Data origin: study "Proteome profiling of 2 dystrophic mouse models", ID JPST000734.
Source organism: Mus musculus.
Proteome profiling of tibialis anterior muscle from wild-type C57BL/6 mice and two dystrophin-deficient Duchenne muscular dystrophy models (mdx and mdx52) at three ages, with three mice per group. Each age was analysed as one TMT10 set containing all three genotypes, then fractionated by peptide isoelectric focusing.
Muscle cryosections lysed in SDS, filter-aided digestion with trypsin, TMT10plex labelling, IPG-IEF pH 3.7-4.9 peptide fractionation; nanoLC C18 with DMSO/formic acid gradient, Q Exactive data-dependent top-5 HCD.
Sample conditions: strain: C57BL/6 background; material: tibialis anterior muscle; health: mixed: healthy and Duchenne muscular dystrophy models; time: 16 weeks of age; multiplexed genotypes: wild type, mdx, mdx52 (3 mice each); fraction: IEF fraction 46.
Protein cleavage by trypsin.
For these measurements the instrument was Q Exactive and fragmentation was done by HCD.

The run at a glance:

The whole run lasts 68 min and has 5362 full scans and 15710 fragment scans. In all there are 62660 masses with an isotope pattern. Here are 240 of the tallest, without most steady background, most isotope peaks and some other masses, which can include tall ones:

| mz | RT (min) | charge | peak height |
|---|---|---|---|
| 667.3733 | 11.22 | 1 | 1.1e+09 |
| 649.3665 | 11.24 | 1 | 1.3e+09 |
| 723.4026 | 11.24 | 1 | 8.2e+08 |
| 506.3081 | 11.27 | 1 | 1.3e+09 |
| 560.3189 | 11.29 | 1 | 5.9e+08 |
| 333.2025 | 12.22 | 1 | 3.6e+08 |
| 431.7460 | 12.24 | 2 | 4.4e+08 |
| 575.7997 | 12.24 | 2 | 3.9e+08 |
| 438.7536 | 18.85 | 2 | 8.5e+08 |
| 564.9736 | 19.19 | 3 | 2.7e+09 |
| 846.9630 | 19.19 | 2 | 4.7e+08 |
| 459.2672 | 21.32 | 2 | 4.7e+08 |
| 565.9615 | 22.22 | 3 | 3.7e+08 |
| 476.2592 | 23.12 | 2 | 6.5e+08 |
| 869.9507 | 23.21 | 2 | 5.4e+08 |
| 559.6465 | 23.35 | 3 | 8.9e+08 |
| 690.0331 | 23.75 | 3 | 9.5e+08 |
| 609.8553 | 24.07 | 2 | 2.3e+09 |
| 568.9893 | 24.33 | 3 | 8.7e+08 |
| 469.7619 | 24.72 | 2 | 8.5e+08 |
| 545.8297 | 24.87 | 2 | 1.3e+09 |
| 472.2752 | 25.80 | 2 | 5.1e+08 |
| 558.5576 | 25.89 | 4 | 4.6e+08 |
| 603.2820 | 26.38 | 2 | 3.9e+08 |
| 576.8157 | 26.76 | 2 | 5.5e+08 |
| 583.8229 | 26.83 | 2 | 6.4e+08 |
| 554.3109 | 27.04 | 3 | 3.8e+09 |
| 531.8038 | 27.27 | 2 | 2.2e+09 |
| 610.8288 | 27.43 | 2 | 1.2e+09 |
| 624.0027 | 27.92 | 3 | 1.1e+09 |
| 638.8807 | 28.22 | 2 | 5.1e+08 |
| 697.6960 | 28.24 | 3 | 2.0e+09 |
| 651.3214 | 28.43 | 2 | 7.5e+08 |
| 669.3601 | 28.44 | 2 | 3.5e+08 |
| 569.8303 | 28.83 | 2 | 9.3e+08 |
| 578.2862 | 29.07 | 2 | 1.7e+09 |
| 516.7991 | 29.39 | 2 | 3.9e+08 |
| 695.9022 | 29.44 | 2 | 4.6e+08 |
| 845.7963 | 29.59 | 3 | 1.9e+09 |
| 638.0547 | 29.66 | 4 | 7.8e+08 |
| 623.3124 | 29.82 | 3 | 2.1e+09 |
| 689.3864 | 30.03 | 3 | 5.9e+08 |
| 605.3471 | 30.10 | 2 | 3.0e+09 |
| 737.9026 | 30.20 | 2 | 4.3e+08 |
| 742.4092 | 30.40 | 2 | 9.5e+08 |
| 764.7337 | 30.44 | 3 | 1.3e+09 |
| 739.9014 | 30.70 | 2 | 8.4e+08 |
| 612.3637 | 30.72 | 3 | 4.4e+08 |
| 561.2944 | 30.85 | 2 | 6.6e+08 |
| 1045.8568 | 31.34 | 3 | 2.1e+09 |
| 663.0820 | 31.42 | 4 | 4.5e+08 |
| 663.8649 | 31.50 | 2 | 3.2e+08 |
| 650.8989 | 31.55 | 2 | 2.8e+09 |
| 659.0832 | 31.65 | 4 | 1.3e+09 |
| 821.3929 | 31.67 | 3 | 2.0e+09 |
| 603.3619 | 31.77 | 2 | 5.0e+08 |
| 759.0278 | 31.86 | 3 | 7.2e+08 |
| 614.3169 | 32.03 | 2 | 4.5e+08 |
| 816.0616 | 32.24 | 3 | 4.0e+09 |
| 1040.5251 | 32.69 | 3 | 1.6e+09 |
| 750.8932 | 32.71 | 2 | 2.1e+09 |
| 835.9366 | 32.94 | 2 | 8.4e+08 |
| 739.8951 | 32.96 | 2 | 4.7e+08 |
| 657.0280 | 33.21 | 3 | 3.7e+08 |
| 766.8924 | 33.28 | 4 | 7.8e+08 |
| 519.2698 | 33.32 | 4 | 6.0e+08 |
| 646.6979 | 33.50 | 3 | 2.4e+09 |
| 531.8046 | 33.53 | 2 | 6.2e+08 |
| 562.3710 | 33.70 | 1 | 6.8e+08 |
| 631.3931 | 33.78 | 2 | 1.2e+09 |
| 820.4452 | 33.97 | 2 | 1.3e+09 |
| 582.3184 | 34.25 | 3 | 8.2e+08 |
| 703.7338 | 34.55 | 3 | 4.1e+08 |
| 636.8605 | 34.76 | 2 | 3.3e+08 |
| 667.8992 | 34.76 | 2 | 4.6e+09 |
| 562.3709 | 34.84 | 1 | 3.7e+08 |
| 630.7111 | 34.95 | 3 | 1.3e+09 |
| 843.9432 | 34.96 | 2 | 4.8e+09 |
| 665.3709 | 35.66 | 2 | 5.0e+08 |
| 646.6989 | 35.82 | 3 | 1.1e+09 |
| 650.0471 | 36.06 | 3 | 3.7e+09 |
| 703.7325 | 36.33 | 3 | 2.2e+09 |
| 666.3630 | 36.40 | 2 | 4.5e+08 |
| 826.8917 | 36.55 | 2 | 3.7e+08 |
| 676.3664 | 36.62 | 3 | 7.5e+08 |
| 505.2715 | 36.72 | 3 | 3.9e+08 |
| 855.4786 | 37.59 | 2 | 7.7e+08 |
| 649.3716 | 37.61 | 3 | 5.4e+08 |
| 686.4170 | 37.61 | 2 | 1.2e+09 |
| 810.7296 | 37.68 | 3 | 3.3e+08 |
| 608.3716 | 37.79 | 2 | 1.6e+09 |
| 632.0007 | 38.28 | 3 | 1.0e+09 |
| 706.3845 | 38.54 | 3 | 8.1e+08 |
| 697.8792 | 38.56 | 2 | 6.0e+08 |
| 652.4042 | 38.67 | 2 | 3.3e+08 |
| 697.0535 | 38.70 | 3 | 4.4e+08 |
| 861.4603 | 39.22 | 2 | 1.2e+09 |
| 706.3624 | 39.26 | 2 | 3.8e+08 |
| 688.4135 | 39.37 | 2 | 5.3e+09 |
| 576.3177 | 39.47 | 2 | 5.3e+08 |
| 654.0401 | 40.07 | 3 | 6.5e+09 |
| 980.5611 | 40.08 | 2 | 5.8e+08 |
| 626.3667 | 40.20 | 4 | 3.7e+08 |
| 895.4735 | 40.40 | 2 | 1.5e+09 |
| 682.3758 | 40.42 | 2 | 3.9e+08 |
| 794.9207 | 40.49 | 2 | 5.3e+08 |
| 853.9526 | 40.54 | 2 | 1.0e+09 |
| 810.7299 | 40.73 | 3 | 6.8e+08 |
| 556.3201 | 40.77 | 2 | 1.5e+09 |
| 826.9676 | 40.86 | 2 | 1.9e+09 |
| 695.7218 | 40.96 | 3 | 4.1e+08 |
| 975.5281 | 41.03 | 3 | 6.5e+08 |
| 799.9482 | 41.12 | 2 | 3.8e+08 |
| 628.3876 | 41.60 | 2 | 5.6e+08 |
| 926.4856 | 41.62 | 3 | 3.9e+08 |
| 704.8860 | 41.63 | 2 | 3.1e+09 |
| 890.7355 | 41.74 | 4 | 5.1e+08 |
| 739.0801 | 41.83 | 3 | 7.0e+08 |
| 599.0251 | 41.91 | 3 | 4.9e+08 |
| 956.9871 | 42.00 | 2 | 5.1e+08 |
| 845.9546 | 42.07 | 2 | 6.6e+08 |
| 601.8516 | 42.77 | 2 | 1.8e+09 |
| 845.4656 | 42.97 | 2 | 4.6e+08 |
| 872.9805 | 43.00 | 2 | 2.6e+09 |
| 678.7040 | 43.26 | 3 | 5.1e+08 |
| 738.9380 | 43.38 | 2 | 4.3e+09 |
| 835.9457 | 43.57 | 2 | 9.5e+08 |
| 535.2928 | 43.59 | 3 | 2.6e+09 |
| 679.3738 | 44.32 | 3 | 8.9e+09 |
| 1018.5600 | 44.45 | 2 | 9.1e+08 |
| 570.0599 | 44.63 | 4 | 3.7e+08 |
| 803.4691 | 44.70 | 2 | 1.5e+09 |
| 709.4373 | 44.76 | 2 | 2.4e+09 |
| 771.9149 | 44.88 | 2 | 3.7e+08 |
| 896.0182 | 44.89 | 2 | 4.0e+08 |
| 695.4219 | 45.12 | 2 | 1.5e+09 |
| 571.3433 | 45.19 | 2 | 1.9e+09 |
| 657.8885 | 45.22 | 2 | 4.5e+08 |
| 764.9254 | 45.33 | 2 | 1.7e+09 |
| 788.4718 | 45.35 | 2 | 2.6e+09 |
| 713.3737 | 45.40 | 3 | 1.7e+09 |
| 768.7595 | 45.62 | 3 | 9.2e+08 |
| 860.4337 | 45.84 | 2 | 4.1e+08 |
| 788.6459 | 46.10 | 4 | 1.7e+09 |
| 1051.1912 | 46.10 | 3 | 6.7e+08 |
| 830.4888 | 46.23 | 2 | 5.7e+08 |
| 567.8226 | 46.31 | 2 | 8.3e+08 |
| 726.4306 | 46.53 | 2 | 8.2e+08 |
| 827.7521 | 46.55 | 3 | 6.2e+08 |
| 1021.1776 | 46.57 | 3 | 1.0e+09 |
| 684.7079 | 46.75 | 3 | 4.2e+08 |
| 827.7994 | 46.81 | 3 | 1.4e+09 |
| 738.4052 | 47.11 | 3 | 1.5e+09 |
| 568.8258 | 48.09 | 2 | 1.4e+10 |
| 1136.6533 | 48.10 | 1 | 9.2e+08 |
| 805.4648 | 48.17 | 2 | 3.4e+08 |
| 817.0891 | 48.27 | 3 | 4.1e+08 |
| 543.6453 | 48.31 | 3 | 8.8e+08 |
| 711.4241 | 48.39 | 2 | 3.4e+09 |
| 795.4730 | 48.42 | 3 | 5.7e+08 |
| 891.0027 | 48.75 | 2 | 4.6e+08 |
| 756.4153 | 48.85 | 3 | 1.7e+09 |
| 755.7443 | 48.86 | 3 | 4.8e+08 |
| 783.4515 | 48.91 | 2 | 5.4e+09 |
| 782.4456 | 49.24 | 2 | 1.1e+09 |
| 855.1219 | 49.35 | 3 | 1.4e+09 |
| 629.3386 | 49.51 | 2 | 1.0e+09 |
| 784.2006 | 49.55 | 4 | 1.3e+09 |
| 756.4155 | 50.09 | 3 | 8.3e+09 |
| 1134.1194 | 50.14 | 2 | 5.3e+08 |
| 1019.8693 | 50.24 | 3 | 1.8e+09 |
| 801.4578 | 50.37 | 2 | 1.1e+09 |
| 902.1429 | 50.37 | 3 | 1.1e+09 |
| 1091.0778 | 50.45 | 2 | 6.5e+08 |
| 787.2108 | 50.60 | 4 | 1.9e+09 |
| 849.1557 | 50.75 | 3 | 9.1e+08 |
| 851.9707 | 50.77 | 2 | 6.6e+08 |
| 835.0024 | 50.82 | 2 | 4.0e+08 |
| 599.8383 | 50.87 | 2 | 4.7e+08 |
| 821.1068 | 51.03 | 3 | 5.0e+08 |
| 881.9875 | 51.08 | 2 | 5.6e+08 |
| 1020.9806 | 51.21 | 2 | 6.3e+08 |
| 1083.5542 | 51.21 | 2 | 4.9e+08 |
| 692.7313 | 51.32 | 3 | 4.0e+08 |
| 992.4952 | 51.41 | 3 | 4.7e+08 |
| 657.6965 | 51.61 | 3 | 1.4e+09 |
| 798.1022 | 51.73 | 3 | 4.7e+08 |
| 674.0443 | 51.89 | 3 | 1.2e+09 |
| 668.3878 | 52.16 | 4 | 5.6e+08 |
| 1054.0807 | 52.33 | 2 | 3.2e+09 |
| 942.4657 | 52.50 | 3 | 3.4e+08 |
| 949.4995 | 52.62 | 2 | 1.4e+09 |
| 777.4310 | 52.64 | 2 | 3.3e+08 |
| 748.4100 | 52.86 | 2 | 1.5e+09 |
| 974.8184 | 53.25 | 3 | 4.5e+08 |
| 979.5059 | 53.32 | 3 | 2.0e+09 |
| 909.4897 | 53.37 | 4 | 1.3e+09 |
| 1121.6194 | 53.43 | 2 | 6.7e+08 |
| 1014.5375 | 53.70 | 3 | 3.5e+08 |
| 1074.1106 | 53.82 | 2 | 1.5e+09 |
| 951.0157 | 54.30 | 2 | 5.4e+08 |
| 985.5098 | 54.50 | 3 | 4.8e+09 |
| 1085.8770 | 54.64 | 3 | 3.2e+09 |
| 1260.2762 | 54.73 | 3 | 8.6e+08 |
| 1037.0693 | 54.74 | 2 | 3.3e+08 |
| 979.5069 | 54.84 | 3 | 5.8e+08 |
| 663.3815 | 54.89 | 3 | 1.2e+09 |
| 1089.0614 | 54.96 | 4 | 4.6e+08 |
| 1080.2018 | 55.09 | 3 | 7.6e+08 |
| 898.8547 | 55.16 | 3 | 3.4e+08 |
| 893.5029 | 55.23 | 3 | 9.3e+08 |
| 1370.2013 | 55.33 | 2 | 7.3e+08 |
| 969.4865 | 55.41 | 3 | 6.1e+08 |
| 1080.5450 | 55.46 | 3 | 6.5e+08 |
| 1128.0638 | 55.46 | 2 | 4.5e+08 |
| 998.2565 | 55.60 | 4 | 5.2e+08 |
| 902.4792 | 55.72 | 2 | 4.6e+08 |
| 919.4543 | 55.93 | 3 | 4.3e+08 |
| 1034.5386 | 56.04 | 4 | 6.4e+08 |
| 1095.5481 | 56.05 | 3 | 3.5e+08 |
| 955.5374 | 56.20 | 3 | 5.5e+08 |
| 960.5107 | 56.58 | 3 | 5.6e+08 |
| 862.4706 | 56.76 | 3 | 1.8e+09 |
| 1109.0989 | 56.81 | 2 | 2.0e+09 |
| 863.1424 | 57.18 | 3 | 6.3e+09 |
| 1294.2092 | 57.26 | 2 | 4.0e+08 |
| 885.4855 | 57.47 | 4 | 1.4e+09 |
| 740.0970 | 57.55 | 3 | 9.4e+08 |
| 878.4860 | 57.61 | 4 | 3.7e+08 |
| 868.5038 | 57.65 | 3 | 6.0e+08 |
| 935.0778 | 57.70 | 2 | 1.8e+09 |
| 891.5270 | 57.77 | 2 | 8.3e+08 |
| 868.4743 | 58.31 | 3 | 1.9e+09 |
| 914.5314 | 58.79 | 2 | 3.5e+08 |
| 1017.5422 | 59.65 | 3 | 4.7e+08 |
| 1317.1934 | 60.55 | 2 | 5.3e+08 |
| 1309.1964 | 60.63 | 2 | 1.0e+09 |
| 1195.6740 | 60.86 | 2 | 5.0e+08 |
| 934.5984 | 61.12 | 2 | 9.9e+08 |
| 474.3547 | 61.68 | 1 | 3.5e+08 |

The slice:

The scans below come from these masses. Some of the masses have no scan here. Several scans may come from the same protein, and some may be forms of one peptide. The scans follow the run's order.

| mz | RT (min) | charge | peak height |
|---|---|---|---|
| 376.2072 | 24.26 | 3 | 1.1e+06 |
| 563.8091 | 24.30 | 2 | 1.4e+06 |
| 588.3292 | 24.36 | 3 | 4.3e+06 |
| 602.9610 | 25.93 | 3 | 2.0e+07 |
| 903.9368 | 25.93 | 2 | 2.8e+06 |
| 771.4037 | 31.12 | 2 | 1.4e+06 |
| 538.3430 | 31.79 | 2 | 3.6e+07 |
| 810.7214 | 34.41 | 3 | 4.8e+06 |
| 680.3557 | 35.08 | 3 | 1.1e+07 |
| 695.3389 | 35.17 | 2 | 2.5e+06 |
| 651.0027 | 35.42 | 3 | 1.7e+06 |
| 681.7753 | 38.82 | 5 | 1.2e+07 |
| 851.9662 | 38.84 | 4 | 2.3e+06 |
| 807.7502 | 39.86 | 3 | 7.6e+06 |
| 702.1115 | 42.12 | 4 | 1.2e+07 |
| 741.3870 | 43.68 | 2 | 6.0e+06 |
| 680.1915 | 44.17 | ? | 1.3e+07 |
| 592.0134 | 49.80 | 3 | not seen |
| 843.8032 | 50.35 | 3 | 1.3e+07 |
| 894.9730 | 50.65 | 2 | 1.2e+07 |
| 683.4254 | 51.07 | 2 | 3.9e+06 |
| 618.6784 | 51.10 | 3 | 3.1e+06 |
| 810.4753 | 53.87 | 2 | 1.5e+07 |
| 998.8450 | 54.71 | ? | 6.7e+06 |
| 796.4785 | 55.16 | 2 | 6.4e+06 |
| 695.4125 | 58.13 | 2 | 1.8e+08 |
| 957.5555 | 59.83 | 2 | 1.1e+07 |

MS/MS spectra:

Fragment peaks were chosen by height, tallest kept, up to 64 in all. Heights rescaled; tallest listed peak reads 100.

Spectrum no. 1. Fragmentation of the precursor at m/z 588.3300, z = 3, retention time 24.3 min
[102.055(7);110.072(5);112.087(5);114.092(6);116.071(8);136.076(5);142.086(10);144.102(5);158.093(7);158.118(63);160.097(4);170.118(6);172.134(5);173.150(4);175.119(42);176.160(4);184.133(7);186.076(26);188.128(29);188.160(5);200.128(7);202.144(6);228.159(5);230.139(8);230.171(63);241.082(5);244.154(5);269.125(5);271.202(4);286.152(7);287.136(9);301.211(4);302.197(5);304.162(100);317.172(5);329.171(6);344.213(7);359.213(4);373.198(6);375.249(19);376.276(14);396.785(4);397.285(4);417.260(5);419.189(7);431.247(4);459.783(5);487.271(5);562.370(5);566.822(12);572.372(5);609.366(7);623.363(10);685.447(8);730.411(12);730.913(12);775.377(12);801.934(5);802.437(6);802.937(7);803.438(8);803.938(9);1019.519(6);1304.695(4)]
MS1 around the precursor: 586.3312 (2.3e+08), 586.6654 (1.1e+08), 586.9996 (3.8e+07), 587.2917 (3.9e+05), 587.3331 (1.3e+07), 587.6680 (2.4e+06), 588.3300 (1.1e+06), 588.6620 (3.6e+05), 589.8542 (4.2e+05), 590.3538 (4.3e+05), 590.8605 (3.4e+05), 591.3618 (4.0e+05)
Peak assignments: y2 (304.162), cleaved tag (230.171), y1 (175.119), b6++ (566.822), b5 (775.377), b9++ isotope (730.913), b9++ (730.411), b7++ (623.363), y2-NH3 (287.136), int DK(+229.16)LV (685.447), y2-H2O (286.152), y1-NH3 (158.093), immonium E (102.055), y3 (419.189), b1 (344.213), immonium R-NH3 (112.087), b2 (431.247)
Call: (+229.16)-NSQTDK(+229.16)LVN(+0.98)ER
Certainty: 0.99
Protein: Sodium/potassium-transporting ATPase subunit alpha-2 (Atp1a2, Q6PIE5)

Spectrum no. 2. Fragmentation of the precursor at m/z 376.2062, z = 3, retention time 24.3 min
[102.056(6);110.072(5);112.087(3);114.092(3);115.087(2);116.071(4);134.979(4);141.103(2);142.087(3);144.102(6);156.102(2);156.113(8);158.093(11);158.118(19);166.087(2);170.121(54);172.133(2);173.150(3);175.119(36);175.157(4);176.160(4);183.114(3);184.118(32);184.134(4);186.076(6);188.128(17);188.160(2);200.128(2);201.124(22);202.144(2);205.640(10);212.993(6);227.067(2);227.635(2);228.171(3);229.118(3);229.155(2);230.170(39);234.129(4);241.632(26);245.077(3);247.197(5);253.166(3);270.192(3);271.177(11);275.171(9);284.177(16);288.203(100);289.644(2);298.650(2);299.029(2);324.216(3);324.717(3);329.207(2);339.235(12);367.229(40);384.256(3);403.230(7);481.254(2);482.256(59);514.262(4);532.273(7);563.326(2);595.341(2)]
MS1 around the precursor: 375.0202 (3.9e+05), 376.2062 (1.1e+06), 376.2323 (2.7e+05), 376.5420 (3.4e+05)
Peak assignments: y2 (288.203), b2 (482.256), b1 (367.229), cleaved tag (230.170), y1 (175.119), b1++ (184.118), b2++ (241.632), int DI-CO (201.124), a1 (339.235), y2-NH3 (271.177), y1-NH3 (158.093), y4 (532.273), y3 (403.230), immonium E (102.056), immonium H (110.072), y4-H2O (514.262), immonium R-NH3 (112.087), int ED (245.077), int DI (229.118), y2-H2O (270.192), b3 (595.341), int ED-H2O (227.067)
Call: (+229.16)-HDIEDLR
Certainty: 0.95
Protein: Centrosomal protein of 85 kDa (Cep85, Q8BMK0)

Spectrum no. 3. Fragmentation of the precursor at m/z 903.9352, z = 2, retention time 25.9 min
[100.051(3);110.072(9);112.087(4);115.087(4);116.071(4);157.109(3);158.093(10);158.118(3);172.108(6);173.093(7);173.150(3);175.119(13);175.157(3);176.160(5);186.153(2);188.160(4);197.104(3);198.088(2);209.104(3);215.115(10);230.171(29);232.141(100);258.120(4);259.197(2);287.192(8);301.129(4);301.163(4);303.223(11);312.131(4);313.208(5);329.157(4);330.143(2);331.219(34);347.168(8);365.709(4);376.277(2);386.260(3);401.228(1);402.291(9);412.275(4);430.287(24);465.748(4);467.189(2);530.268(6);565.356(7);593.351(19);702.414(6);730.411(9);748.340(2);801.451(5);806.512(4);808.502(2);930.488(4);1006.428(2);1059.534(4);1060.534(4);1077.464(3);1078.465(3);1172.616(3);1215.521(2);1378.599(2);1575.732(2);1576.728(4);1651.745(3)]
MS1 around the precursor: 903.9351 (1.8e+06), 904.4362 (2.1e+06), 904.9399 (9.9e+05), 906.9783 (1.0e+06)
Peak assignments: y2 (232.141), b1 (331.219), cleaved tag (230.171), b2 (430.287), b3 (593.351), y1 (175.119), a1 (303.223), y2-NH3 (215.115), y1-NH3 (158.093), b4 (730.411), immonium H (110.072), a2 (402.291), y3 (347.168), a3 (565.356), b7++ (530.268), a4 (702.414), b5 (801.451), b6 (930.488), b6++ (465.748), b7 isotope (1060.534), int YH (301.129), immonium R-NH3 (112.087), b7 (1059.534), y3-H2O (329.157), b2-H2O (412.275), b8 (1172.616), y9 isotope (1078.465), y9 (1077.464), y1-H2O (157.109), int HA (209.104), y3-NH3 (330.143), int HAEE (467.189), b11 (1575.732), y8 (1006.428), y6 (748.340)
Call: (+229.16)-TVYHAEEIQC(+57.02)N(+0.98)GR
Certainty: 0.99
Protein: Cysteine and glycine-rich protein 3 (Csrp3, P50462)

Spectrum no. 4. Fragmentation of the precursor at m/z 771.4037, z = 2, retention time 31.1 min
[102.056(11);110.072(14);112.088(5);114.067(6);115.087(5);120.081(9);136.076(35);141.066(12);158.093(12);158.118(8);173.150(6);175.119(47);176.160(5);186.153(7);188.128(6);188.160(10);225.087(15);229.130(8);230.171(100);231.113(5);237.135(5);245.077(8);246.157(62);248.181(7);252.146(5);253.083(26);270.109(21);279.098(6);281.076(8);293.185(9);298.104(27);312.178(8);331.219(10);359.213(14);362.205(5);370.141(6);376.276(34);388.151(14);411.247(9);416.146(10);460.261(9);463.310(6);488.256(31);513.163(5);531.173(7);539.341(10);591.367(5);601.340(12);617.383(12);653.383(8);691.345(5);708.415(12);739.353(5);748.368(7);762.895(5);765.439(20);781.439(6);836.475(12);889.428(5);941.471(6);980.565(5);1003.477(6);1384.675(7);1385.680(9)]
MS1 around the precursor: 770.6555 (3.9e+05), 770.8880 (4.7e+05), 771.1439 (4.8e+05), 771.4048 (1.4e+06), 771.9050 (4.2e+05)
Peak assignments: cleaved tag (230.171), immonium Y (136.076), y1 (376.276), b2 (488.256), b1 (359.213), b3 (601.340), immonium E (102.056), y2 (539.341), a1 (331.219), a2 (460.261), y3 (653.383), y4 (781.439), y5 (941.471), b6 (1003.477), precursor-NH3++ (762.895), b5 (889.428)
Call: (+229.16)-Q(+0.98)EIC(+57.02)QNYK(+229.16)
Certainty: 0.99
Protein: Annexin A6 (Anxa6, P14824)

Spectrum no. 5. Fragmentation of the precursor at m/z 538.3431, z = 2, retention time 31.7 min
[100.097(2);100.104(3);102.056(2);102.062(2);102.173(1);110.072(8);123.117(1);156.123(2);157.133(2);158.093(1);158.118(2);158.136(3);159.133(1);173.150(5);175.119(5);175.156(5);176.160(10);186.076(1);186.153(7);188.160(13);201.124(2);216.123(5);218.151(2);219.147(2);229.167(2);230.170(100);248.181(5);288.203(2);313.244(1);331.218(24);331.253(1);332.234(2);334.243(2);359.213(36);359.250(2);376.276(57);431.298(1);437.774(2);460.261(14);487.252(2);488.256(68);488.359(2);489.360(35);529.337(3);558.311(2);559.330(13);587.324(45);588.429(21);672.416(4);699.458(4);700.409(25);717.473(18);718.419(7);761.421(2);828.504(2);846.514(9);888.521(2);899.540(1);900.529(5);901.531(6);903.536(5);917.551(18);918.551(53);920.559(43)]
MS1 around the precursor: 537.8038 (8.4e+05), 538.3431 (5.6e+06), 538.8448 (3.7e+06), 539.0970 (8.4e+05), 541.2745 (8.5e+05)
Peak assignments: -
Call: unknown

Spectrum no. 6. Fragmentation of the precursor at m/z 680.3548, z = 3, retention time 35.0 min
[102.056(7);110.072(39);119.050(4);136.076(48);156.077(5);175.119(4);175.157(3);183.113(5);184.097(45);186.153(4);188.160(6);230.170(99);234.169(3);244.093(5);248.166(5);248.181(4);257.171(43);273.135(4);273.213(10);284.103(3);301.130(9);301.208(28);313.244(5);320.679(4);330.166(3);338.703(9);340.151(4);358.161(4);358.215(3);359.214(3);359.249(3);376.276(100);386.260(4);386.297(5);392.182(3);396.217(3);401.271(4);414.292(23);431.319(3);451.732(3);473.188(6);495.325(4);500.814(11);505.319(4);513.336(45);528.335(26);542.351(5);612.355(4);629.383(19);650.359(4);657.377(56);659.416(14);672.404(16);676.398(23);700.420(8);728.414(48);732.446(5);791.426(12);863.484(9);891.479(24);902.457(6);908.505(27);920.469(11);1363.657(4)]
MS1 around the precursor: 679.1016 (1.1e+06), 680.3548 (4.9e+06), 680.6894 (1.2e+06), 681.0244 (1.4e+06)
Peak assignments: y1 (376.276), cleaved tag (230.170), b4 (657.377), immonium Y (136.076), b5 (728.414), y2 (513.336), y2++ (257.171), immonium H (110.072), b1 (301.208), b3 (528.335), b6 (891.479), y3 (676.398), b2 (414.292), a4 (629.383), y4 (791.426), y5 (920.469), a1 (273.213), int YH (301.130), a6 (863.484), y3++ (338.703), a5 (700.420), immonium E (102.056), y5-H2O (902.457), int K(+100.02)ED (473.188), a2 (386.297), int NE (244.093), int K(+100.02)E (358.161), y2-H2O (495.325), int YH-CO (273.135), int K(+100.02)E-H2O (340.151), b9 (1363.657), int YK(+100.02) (392.182), y1-NH3 (359.249), y4++ (396.217), y5-H2O++ (451.732), int K(+100.02)E-CO (330.166)
Call: (+229.16)-AINEAYK(+100.02)EDYHK(+229.16)
Certainty: 0.90
Protein: Annexin A6 (Anxa6, P14824)

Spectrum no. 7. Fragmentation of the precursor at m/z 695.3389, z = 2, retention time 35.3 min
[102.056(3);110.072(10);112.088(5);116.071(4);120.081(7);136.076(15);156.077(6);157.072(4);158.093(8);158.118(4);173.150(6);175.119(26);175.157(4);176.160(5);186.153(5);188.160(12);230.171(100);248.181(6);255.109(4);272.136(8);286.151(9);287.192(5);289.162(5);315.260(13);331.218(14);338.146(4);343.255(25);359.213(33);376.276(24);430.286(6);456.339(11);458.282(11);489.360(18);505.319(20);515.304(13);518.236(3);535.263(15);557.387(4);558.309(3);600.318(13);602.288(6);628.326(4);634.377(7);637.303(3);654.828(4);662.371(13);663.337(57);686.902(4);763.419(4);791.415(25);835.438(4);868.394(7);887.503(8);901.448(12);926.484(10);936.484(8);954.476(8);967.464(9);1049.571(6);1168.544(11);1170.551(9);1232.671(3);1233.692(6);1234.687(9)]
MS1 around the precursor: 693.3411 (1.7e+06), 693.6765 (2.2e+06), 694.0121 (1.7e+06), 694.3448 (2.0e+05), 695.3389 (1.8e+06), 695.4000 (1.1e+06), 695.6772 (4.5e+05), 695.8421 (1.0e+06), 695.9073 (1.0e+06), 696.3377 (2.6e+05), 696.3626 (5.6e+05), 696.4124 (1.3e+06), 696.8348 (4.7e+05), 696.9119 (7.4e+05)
Peak assignments: cleaved tag (230.171), precursor-CH4SO++ (663.337), b1 (359.213), y1 (175.119), b5 (791.415), y4-CH4SO (535.263), immonium Y (136.076), a1 (331.218), b4 (662.371), b3 (515.304), b2 (458.282), a6 (926.484), y8-CH4SO (967.464), y1-NH3 (158.093), y2-NH3 (272.136), b6 (954.476), y7-CH4SO (868.394), a4 (634.377), immonium F (120.081), a2 (430.286), immonium R-NH3 (112.088), y2 (289.162), a5 (763.419), immonium E (102.056)
Call: (+229.16)-EVGFEYM(+15.99)NR
Certainty: 0.99
Protein: Peroxisome biogenesis factor 2 (Pex2, P55098)

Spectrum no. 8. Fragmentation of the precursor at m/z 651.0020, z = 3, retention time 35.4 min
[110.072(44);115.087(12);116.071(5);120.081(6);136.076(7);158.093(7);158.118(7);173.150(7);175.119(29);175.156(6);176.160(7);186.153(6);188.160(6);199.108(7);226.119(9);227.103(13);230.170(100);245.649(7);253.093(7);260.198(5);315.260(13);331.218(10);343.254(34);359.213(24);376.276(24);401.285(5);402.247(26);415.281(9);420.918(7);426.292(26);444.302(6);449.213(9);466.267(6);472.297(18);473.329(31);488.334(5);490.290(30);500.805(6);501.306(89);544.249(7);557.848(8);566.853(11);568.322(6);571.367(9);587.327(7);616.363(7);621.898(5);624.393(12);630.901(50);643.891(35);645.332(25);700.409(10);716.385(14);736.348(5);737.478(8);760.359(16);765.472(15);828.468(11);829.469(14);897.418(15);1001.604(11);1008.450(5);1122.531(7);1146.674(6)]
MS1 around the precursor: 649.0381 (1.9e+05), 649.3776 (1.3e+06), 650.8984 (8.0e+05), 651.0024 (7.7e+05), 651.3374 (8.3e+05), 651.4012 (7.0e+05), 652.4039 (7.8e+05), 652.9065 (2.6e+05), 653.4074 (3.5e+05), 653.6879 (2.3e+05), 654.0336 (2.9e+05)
Peak assignments: cleaved tag (230.170), immonium H (110.072), b1 (343.254), b2 (490.290), y1 (175.119), b2-CH4SO (426.292), y3 (402.247), y5 (645.332), y6 (760.359), y7 (897.418), b5-CH4SO (765.472), b4 (716.385), b5 (829.469), a1 (315.260), y7++ (449.213), y9 (1122.531), y1-NH3 (158.093), y8-NH3 (1008.450)
Call: (+229.16)-LM(+15.99)PELPQHDQDNLR
Certainty: 0.99
Protein: E3 ubiquitin-protein ligase listerin (Ltn1, Q6A009)

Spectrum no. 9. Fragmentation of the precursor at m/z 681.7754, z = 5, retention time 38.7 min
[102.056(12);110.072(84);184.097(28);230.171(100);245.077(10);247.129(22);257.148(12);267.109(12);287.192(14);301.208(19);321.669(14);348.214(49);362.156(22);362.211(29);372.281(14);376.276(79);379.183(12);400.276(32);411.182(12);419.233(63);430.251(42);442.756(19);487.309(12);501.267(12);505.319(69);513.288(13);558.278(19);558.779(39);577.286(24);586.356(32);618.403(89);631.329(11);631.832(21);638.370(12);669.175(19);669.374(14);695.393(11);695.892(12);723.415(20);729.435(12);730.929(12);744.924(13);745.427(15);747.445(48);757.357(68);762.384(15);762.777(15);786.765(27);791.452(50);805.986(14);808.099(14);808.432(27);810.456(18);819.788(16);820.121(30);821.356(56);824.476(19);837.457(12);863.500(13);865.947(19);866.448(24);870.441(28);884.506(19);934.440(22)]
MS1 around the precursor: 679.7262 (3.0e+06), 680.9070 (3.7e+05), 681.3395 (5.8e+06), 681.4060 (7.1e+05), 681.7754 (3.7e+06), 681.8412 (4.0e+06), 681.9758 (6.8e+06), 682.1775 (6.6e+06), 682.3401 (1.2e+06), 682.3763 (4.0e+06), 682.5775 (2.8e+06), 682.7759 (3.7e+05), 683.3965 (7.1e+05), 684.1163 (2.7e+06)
Peak assignments: cleaved tag (230.171), y3 (618.403), immonium H (110.072), y1 (376.276), y2 (505.319), b5-CH4SO (757.357), b5 (821.356), y15+++ (791.452), y4 (747.445), b2 (430.251), b6-CH4SO (870.441), b16+++ isotope (808.432), b3 (577.286), b6 (934.440), y16+++ (824.476), b1 (301.208), y5 (884.506), y5++ (442.756), y10++ (805.986), b16+++ (808.099), b3-CH4SO (513.288), y11++ (863.500), immonium E (102.056), int HE (267.109), y4-H2O (729.435), y2-H2O (487.309), int ED (245.077)
Call: (+229.16)-AEM(+15.99)EDLVSSK(+229.16)DDVGK(+229.16)NVHELEK(+229.16)
Certainty: 0.99
Protein: Myosin-11 (Myh11, O08638)

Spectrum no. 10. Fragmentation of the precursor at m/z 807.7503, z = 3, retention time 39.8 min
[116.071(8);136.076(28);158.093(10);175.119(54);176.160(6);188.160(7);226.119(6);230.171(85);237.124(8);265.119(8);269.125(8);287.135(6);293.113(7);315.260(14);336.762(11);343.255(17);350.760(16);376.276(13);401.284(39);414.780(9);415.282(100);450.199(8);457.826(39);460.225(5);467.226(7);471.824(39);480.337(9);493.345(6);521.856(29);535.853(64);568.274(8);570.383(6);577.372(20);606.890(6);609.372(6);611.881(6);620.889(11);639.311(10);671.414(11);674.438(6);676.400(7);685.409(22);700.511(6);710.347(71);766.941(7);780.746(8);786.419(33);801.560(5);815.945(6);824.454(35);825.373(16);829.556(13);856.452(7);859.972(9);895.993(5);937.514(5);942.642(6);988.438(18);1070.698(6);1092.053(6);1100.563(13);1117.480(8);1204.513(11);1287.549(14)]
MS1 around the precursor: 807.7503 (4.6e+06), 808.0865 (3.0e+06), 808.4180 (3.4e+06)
Peak assignments: b3++ (415.282), cleaved tag (230.171), y6 (710.347), b5++ (535.853), y1 (175.119), b4++ (471.824), precursor-CH4SO+++ (786.419), immonium Y (136.076), y8 (988.438), b1 (343.255), y7 (825.373), b2++ (350.760), a1 (315.260), y11-CH4SO (1287.549), b3 (829.556), y10 (1204.513), y1-NH3 (158.093), y5 (639.311), int TY (265.119), y4 (568.274), y3-NH3 (450.199), int TY-CO (237.124), y9 (1117.480), int EY (293.113), b10++ (856.452), y3 (467.226), y2-NH3 (287.135), b4 (942.642), b6++ (609.372), b2 (700.511), b5 (1070.698), a3 (801.560)
Call: (+229.16)-LK(+229.16)EIQM(+15.99)SEYDAATYER
Certainty: 0.99
Protein: von Willebrand factor A domain-containing protein 8 (Vwa8, Q8CC88)

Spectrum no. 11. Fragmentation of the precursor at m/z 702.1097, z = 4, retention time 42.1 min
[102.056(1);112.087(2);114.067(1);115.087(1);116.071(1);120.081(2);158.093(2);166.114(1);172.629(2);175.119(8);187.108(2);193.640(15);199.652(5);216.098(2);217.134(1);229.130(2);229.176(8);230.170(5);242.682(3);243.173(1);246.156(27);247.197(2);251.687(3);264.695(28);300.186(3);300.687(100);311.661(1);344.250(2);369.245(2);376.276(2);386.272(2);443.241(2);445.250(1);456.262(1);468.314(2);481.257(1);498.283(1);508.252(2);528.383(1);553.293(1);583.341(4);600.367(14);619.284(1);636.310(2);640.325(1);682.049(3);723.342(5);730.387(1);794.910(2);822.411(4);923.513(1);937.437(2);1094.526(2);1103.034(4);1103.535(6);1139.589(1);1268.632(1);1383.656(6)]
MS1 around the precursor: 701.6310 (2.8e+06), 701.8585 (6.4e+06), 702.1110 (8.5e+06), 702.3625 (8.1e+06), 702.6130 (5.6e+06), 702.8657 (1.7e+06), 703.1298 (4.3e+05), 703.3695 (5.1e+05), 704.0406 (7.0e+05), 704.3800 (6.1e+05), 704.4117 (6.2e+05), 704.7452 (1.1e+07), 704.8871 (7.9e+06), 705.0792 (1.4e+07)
Peak assignments: b3++ (300.687), y2 (246.156), b1++ (193.640), b3 (600.367), y1 (175.119), y19++ isotope (1103.535), y6 (723.342), cleaved tag (230.170), y7 (822.411), b3-NH3 (583.341), y19++ (1103.034), b2-NH3 (468.314), y1-NH3 (158.093), b1 (386.272), immonium F (120.081), int QS (216.098), immonium R-NH3 (112.087), y4 (508.252), y2-NH3 (229.130), y19-NH3++ (1094.526), y5 (636.310), y8 (937.437), int VS (187.108), b2++ (243.173), int PPFR (498.283), immonium E (102.056), y5-NH3 (619.284)
Call: (+229.16)-RVDPPFRPSLQSEEDVSQFDAR selected as M+1
Certainty: 0.85
Alternatives: another sequence or form, probability 0.15
Protein: Ribosomal protein S6 kinase beta-2 (Rps6kb2, Q9Z1M4)

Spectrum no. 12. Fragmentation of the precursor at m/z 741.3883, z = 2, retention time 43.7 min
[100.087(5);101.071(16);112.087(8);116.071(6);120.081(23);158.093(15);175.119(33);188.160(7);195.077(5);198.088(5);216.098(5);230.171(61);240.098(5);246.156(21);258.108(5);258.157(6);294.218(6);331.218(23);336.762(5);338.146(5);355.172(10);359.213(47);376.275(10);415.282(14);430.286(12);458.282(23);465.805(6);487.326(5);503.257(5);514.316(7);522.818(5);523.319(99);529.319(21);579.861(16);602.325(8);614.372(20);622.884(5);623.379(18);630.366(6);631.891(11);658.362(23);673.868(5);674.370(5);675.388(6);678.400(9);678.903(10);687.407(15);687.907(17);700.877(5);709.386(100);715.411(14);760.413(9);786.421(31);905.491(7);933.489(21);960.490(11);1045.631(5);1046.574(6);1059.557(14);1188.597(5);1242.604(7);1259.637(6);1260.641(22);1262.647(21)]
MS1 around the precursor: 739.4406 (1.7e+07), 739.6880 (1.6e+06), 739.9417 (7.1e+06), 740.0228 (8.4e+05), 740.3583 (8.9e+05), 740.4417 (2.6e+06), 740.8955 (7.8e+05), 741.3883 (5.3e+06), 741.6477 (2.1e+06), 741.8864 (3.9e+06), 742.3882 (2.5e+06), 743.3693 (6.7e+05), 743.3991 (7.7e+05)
Peak assignments: precursor-CH4SO++ (709.386), cleaved tag (230.171), b1 (359.213), y1 (175.119), b5 (786.421), a1 (331.218), b4 (658.362), b2 (458.282), immonium F (120.081), b6 (933.489), b3 (529.319), immonium Q (101.071), y1-NH3 (158.093), y9-CH4SO (1059.557), a2 (430.286), y8-CH4SO (960.490), y6-CH4SO (760.413), immonium R-NH3 (112.087), a6 (905.491), b7 (1046.574), y2-CH4SO (258.157), a4 (630.366)
Call: (+229.16)-Q(+0.98)VAEQFLNM(+15.99)R
Certainty: 0.99
Protein: Cytochrome b-c1 complex subunit 2, mitochondrial (Uqcrc2, Q9DB77)

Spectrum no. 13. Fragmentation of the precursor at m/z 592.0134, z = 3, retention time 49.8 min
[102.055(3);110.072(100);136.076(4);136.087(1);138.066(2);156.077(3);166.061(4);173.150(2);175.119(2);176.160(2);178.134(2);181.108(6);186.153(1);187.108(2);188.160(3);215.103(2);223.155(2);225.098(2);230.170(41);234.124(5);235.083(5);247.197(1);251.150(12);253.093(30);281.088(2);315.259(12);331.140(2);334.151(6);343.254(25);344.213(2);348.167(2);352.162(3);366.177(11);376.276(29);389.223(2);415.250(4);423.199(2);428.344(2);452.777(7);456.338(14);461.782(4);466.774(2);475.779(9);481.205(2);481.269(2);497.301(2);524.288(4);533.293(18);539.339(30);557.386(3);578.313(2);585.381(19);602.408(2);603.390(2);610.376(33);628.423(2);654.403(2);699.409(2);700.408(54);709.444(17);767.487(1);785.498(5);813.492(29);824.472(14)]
Peak assignments: immonium H (110.072), b4 (700.408), cleaved tag (230.170), y3 (610.376), int HD (253.093), y2 (539.339), y1 (376.276), b5 (813.492), b1 (343.254), b3 (585.381), b7++ (533.293), y4 (709.444), y5 (824.472), b2 (456.338), int LH (251.150), a1 (315.259), int N(+0.98)LH (366.177), b6++ (475.779), a5 (785.498), immonium Y (136.076), b7-H2O++ (524.288), a3 (557.386), int HDV (352.162), immonium E (102.055), int DV-CO (187.108), int LH-CO (223.155), int N(+0.98)LHD (481.205), y6++ (481.269), a2 (428.344), b6-H2O++ (466.774), int HDVA (423.199), int HD-CO (225.098), int DV (215.103)
Call: (+229.16)-IIEN(+0.98)LHDVAYK(+229.16)
Certainty: 0.99
Protein: Cytochrome b-c1 complex subunit 2, mitochondrial (Uqcrc2, Q9DB77)

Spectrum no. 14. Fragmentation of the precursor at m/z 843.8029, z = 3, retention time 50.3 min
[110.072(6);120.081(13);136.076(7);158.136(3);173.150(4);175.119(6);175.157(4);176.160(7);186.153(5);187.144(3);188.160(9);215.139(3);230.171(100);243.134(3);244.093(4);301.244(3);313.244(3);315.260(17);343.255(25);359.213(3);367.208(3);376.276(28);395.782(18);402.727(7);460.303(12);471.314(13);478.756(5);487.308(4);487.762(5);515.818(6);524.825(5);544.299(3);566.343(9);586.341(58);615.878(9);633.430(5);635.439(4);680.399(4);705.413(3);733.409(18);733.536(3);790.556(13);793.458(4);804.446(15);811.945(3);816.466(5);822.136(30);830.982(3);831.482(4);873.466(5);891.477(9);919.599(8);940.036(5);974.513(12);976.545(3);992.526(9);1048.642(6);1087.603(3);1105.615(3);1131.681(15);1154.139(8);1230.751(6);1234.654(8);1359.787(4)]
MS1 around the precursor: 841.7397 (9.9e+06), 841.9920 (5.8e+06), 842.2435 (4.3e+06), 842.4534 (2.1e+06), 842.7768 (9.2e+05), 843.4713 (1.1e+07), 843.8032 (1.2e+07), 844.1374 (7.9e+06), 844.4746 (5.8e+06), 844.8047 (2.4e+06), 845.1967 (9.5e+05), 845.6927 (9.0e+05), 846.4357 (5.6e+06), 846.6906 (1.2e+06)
Peak assignments: cleaved tag (230.171), b3 (586.341), precursor-CH4SO+++ (822.136), y1 (376.276), b1 (343.255), y3++ (395.782), b4 (733.409), a1 (315.260), b5 (804.446), y6-CH4SO (1131.681), y3 (790.556), immonium F (120.081), b2 (471.314), b7-H2O (974.513), y4++ (460.303), b7 (992.526), b6 (891.477), b9 (1234.654), y4 (919.599), y5 (1048.642), y5-H2O++ (515.818), y7-CH4SO (1230.751), b6-H2O (873.466), y5++ (524.825), y8-CH4SO (1359.787), int QD (244.093), a4 (705.413), b8-H2O (1087.603), b8 (1105.615), int TI (215.139), y2 (733.536), int TI-CO (187.144), int IE (243.134)
Call: (+229.16)-LQDFASTIEVM(+15.99)EEGK(+229.16)K(+229.16) selected as M+1
Certainty: 0.99
Protein: Myosin-11 (Myh11, O08638)

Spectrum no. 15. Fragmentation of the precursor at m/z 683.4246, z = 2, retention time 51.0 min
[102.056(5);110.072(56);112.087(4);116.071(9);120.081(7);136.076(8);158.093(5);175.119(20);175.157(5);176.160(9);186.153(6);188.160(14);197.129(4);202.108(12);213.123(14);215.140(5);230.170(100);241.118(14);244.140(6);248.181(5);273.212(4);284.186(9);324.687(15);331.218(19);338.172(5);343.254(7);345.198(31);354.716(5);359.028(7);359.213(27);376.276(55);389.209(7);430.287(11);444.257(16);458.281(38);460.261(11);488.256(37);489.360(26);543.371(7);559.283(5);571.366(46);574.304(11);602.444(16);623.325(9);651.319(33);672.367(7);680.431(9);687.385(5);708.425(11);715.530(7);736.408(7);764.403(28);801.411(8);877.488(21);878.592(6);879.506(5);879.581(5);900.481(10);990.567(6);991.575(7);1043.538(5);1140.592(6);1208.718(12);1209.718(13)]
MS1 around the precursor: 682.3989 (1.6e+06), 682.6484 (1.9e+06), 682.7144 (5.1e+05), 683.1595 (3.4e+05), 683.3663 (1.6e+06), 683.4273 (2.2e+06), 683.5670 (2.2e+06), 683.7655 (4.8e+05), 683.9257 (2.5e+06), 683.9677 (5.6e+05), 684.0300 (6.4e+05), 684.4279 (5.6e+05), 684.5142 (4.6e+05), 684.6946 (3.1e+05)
Peak assignments: cleaved tag (230.170), y1 (376.276), b2 (488.256), b3 (651.319), b4 (764.403), b1 (359.213), y2 (489.360), b5 (877.488), a1 (331.218), y3 (602.444), a2 (460.261), a3 (623.325), immonium Y (136.076), a4 (736.408), y4 (715.530), y5 (878.592), b6 (990.567), immonium E (102.056)
Call: (+229.16)-EEYLLLK(+229.16)
Certainty: 0.99
Protein: Ras GTPase-activating-like protein IQGAP2 (Iqgap2, Q3UQ44)

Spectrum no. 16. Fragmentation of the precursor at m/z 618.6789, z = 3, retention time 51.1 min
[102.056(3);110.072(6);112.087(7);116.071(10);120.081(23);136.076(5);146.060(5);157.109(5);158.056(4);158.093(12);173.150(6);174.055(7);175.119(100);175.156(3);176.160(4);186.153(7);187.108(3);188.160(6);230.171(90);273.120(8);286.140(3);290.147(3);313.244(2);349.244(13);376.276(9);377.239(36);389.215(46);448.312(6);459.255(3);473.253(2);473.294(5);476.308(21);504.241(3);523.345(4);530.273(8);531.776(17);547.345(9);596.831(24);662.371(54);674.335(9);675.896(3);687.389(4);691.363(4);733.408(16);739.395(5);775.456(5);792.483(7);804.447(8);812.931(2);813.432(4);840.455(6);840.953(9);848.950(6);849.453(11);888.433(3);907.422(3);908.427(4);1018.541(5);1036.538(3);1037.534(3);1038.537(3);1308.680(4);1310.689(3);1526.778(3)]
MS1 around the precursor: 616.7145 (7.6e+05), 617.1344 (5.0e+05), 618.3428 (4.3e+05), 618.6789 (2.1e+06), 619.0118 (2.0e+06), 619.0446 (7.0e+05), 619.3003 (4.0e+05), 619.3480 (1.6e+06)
Peak assignments: y1 (175.119), cleaved tag (230.171), b4 (662.371), y3 (389.215), b1 (377.239), y7++ (596.831), immonium F (120.081), b2 (476.308), y6-NH3++ (531.776), b8++ (733.408), a1 (349.244), y1-NH3 (158.093), b10++ isotope (840.953), b3 (547.345), y2-NH3 (273.120), int DLW(+31.99)K(+229.16) (804.447), immonium R-NH3 (112.087), a2 (448.312), b10++ (840.455), y10++ (739.395), int K(+229.16)D (473.294), b5 (775.456), y1-H2O (157.109), int W(+31.99)K(+229.16)D (691.363), int K(+229.16)DVD (687.389), y4 (504.241), b7++ (675.896), y2 (290.147), int VAD (286.140)
Call: (+229.16)-FVADLW(+31.99)K(+229.16)DVDR
Certainty: 0.90
Protein: Myosin-11 (Myh11, O08638)

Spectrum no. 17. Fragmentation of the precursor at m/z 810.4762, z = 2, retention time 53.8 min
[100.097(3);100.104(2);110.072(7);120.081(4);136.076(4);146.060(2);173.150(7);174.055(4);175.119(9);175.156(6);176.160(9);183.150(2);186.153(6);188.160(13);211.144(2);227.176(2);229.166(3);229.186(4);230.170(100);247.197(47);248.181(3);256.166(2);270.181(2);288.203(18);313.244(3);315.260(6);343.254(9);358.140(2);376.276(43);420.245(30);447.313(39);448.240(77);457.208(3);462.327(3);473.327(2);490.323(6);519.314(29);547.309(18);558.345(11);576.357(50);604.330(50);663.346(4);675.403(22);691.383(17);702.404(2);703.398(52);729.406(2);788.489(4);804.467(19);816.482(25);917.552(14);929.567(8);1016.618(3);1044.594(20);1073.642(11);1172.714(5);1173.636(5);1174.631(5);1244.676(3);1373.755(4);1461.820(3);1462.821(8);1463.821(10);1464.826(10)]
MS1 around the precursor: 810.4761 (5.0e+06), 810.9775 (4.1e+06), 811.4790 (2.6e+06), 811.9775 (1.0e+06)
Peak assignments: cleaved tag (230.170), b1 (448.240), b4 (703.398), y3 (576.357), b3 (604.330), y1 (376.276), y2 (447.313), a1 (420.245), a2 (519.314), b5 (816.482), a4 (675.403), b7 (1044.594), y5 (804.467), b2 (547.309), y4 (691.383), y6 (917.552), y8 (1073.642), y3-H2O (558.345), b6 (929.567), b8 isotope (1174.631), b8 (1173.636), y9 (1172.714), a5 (788.489), y7 (1016.618), b9 (1244.676), int IL (227.176), int GVI (270.181), int VGV (256.166)
Call: (+229.16)-W(+31.99)VGVILDEAK(+229.16)
Certainty: 0.90
Protein: Dynactin subunit 1 (Dctn1, O08788)

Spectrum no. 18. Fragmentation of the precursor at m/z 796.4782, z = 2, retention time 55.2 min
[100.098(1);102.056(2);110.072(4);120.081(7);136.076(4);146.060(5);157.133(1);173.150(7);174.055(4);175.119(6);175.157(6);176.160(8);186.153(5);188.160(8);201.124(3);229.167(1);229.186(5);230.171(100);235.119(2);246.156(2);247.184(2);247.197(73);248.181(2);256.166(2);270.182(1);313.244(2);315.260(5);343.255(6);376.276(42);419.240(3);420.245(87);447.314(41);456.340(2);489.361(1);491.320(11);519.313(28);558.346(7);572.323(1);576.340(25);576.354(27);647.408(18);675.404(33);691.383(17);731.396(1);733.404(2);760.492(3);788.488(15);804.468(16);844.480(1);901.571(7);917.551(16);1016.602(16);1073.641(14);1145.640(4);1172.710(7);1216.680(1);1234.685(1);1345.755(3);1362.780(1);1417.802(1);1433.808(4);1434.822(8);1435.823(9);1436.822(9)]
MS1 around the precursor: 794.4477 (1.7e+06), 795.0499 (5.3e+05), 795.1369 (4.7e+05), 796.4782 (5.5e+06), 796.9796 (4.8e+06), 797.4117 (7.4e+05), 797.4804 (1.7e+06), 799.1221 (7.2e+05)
Against scan 17, the neutral mass is about 28.00 Da lighter. Recurring here: scan 17's y1, y2, y3, y4, y5, y6, y8 and y9. Moved by the same mass: scan 17's b1 to 420.245, b2 to 519.313, b3 to 576.340, b4 to 675.404, b5 to 788.488.
Peak assignments: cleaved tag (230.171), b1 (420.245), y1 (376.276), y2 (447.314), b4 (675.404), b2 (519.313), y3 (576.354), b3 (576.340), a4 (647.408), y4 (691.383), b7 (1016.602), y5 (804.468), y6 (917.551), b5 (788.488), y8 (1073.641), a2 (491.320), y3-H2O (558.346), y9 (1172.710), b6 (901.571), b8 (1145.640), a5 (760.492), int VGV (256.166), immonium E (102.056), b9 (1216.680), int GVI (270.182)
Call: (+229.16)-W(+3.99)VGVILDEAK(+229.16)
Certainty: 0.90
Protein: Dynactin subunit 1 (Dctn1, O08788)

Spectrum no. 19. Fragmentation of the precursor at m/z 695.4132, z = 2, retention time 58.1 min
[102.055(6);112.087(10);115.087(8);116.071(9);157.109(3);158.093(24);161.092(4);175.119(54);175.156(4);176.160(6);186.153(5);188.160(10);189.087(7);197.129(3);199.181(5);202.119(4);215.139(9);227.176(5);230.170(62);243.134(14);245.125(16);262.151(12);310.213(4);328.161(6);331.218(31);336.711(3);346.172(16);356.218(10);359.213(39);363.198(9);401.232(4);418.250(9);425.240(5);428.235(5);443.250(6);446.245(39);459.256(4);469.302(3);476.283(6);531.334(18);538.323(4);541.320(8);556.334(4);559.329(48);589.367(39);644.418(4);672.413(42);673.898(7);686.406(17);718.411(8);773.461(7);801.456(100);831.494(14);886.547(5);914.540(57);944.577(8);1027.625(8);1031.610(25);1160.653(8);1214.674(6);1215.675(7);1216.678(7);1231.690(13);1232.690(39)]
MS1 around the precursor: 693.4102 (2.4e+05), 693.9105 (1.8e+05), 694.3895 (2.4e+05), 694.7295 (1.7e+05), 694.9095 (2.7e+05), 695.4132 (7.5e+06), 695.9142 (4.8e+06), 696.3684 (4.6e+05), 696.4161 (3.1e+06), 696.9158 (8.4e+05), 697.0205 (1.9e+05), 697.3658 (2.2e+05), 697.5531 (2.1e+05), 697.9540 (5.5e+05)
Peak assignments: b5 (801.456), cleaved tag (230.170), b6 (914.540), y1 (175.119), b3 (559.329), b4 (672.413), b2 (446.245), b1 (359.213), y5 (589.367), a1 (331.218), y9 (1031.610), y1-NH3 (158.093), a3 (531.334), precursor-H2O++ (686.406), y2-NH3 (245.125), y3-NH3 (346.172), y7 (831.494), int LE (243.134), y2 (262.151), immonium R-NH3 (112.087), int ILE (356.218), y3 (363.198), a2 (418.250), int IT (215.139), y8 (944.577), y6 (718.411), b7 (1027.625), b3-H2O (541.320), int TS (189.087), a5 (773.461), immonium E (102.055), y4 (476.283), int SILE (443.250), int IL (227.176), int IL-CO (199.181), a6 (886.547), b2-H2O (428.235), int TS-CO (161.092), y4-NH3 (459.256), a4 (644.418), y1-H2O (157.109), int IT-H2O (197.129), int ILEL (469.302)
Call: (+229.16)-ESILELITSR
Certainty: 0.99
Protein: Annexin A6 (Anxa6, P14824)

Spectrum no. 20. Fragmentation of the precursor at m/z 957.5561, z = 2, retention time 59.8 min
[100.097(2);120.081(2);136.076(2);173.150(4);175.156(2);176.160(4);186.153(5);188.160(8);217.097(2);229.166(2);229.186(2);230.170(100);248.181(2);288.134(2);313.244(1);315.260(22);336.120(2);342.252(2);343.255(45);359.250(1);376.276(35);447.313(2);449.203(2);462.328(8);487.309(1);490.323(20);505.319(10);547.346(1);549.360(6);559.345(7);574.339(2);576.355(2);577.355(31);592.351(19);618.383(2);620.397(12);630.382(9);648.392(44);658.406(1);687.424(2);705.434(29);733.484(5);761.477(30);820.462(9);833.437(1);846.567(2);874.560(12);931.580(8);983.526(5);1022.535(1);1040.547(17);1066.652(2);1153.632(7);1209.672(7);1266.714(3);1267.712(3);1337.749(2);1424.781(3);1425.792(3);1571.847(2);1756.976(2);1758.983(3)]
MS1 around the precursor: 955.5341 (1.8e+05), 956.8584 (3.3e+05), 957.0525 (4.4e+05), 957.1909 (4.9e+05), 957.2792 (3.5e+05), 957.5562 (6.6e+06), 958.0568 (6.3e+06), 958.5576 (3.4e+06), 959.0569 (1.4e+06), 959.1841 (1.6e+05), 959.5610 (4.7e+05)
Peak assignments: cleaved tag (230.170), b1 (343.255), b4 (648.392), y1 (376.276), b3 (577.355), b5 (761.477), y4 (705.434), a1 (315.260), b2 (490.323), y3 (592.351), y7 (1040.547), b6 (874.560), a4 (620.397), y2 (505.319), b4-H2O (630.382), y5 (820.462), a2 (462.328), b7 (931.580), y8 (1153.632), b9 (1209.672), b3-H2O (559.345), a3 (549.360), y6 (983.526), a5 (733.484), y9 isotope (1267.712), y11 isotope (1425.792), y9 (1266.714), y11 (1424.781), y12 (1571.847), immonium Y (136.076), y4-H2O (687.424), immonium F (120.081), a6 (846.567), int GYD (336.120), y10 (1337.749), int LGYD (449.203), y3-H2O (574.339), y1-NH3 (359.250), y2-H2O (487.309), y7-H2O (1022.535)
Call: (+229.16)-LFSALLGYDISEK(+229.16)
Certainty: 0.99
Protein: Popeye domain-containing protein 2 (Popdc2, Q9ES82)

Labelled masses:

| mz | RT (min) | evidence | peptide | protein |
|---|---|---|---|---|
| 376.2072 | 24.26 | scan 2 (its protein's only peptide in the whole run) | (+229.16)-HDIEDLR | Cep85 (rests on one peptide) |
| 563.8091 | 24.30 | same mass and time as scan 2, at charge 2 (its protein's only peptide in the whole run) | (+229.16)-HDIEDLR | Cep85 (rests on one peptide) |
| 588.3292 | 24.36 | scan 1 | (+229.16)-NSQTDK(+229.16)LVN(+0.98)ER | Atp1a2 |
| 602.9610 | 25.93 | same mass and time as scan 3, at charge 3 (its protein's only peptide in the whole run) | (+229.16)-TVYHAEEIQC(+57.02)N(+0.98)GR | Csrp3 (rests on one peptide) |
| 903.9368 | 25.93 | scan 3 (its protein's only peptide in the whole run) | (+229.16)-TVYHAEEIQC(+57.02)N(+0.98)GR | Csrp3 (rests on one peptide) |
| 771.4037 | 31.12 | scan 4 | (+229.16)-Q(+0.98)EIC(+57.02)QNYK(+229.16) | Anxa6 |
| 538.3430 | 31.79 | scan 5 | unlabelled | - |
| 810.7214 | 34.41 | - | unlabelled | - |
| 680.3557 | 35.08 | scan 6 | (+229.16)-AINEAYK(+100.02)EDYHK(+229.16) | Anxa6 |
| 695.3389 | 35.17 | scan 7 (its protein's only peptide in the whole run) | (+229.16)-EVGFEYM(+15.99)NR | Pex2 (rests on one peptide) |
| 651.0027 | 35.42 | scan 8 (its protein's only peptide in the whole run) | (+229.16)-LM(+15.99)PELPQHDQDNLR | Ltn1 (rests on one peptide) |
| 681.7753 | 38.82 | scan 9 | (+229.16)-AEM(+15.99)EDLVSSK(+229.16)DDVGK(+229.16)NVHELEK(+229.16) | Myh11 |
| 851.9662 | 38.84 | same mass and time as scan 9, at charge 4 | (+229.16)-AEM(+15.99)EDLVSSK(+229.16)DDVGK(+229.16)NVHELEK(+229.16) | Myh11 |
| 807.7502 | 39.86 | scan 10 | (+229.16)-LK(+229.16)EIQM(+15.99)SEYDAATYER | Vwa8 |
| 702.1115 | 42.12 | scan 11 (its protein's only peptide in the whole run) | (+229.16)-RVDPPFRPSLQSEEDVSQFDAR selected as M+1 | Rps6kb2 (rests on one peptide) |
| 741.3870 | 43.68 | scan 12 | (+229.16)-Q(+0.98)VAEQFLNM(+15.99)R | Uqcrc2 |
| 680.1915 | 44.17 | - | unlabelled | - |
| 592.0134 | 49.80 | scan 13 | (+229.16)-IIEN(+0.98)LHDVAYK(+229.16) | Uqcrc2 |
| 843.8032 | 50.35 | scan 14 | (+229.16)-LQDFASTIEVM(+15.99)EEGK(+229.16)K(+229.16) selected as M+1 | Myh11 |
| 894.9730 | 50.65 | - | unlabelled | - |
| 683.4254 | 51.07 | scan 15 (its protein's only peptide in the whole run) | (+229.16)-EEYLLLK(+229.16) | Iqgap2 (rests on one peptide) |
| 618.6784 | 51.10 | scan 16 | (+229.16)-FVADLW(+31.99)K(+229.16)DVDR | Myh11 |
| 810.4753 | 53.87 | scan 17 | (+229.16)-W(+31.99)VGVILDEAK(+229.16) | Dctn1 |
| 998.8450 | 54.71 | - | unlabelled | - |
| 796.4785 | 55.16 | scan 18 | (+229.16)-W(+3.99)VGVILDEAK(+229.16) | Dctn1 |
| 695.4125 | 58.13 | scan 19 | (+229.16)-ESILELITSR | Anxa6 |
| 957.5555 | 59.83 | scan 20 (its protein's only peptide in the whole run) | (+229.16)-LFSALLGYDISEK(+229.16) | Popdc2 (rests on one peptide) |

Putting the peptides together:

- Scans 4, 6 and 19: 3 peptides of Annexin A6 (Anxa6, P14824). These scans cover residues 41-50, 56-63 and 472-483 of its 673 residues.
- Scans 9, 14 and 16: 3 peptides of Myosin-11 (Myh11, O08638). These scans cover residues 614-624, 1380-1395 and 1511-1532 of its 1972 residues.
- Scans 12 and 13: 2 peptides of Cytochrome b-c1 complex subunit 2, mitochondrial (Uqcrc2, Q9DB77). These scans cover residues 173-183 and 232-241 of its 453 residues.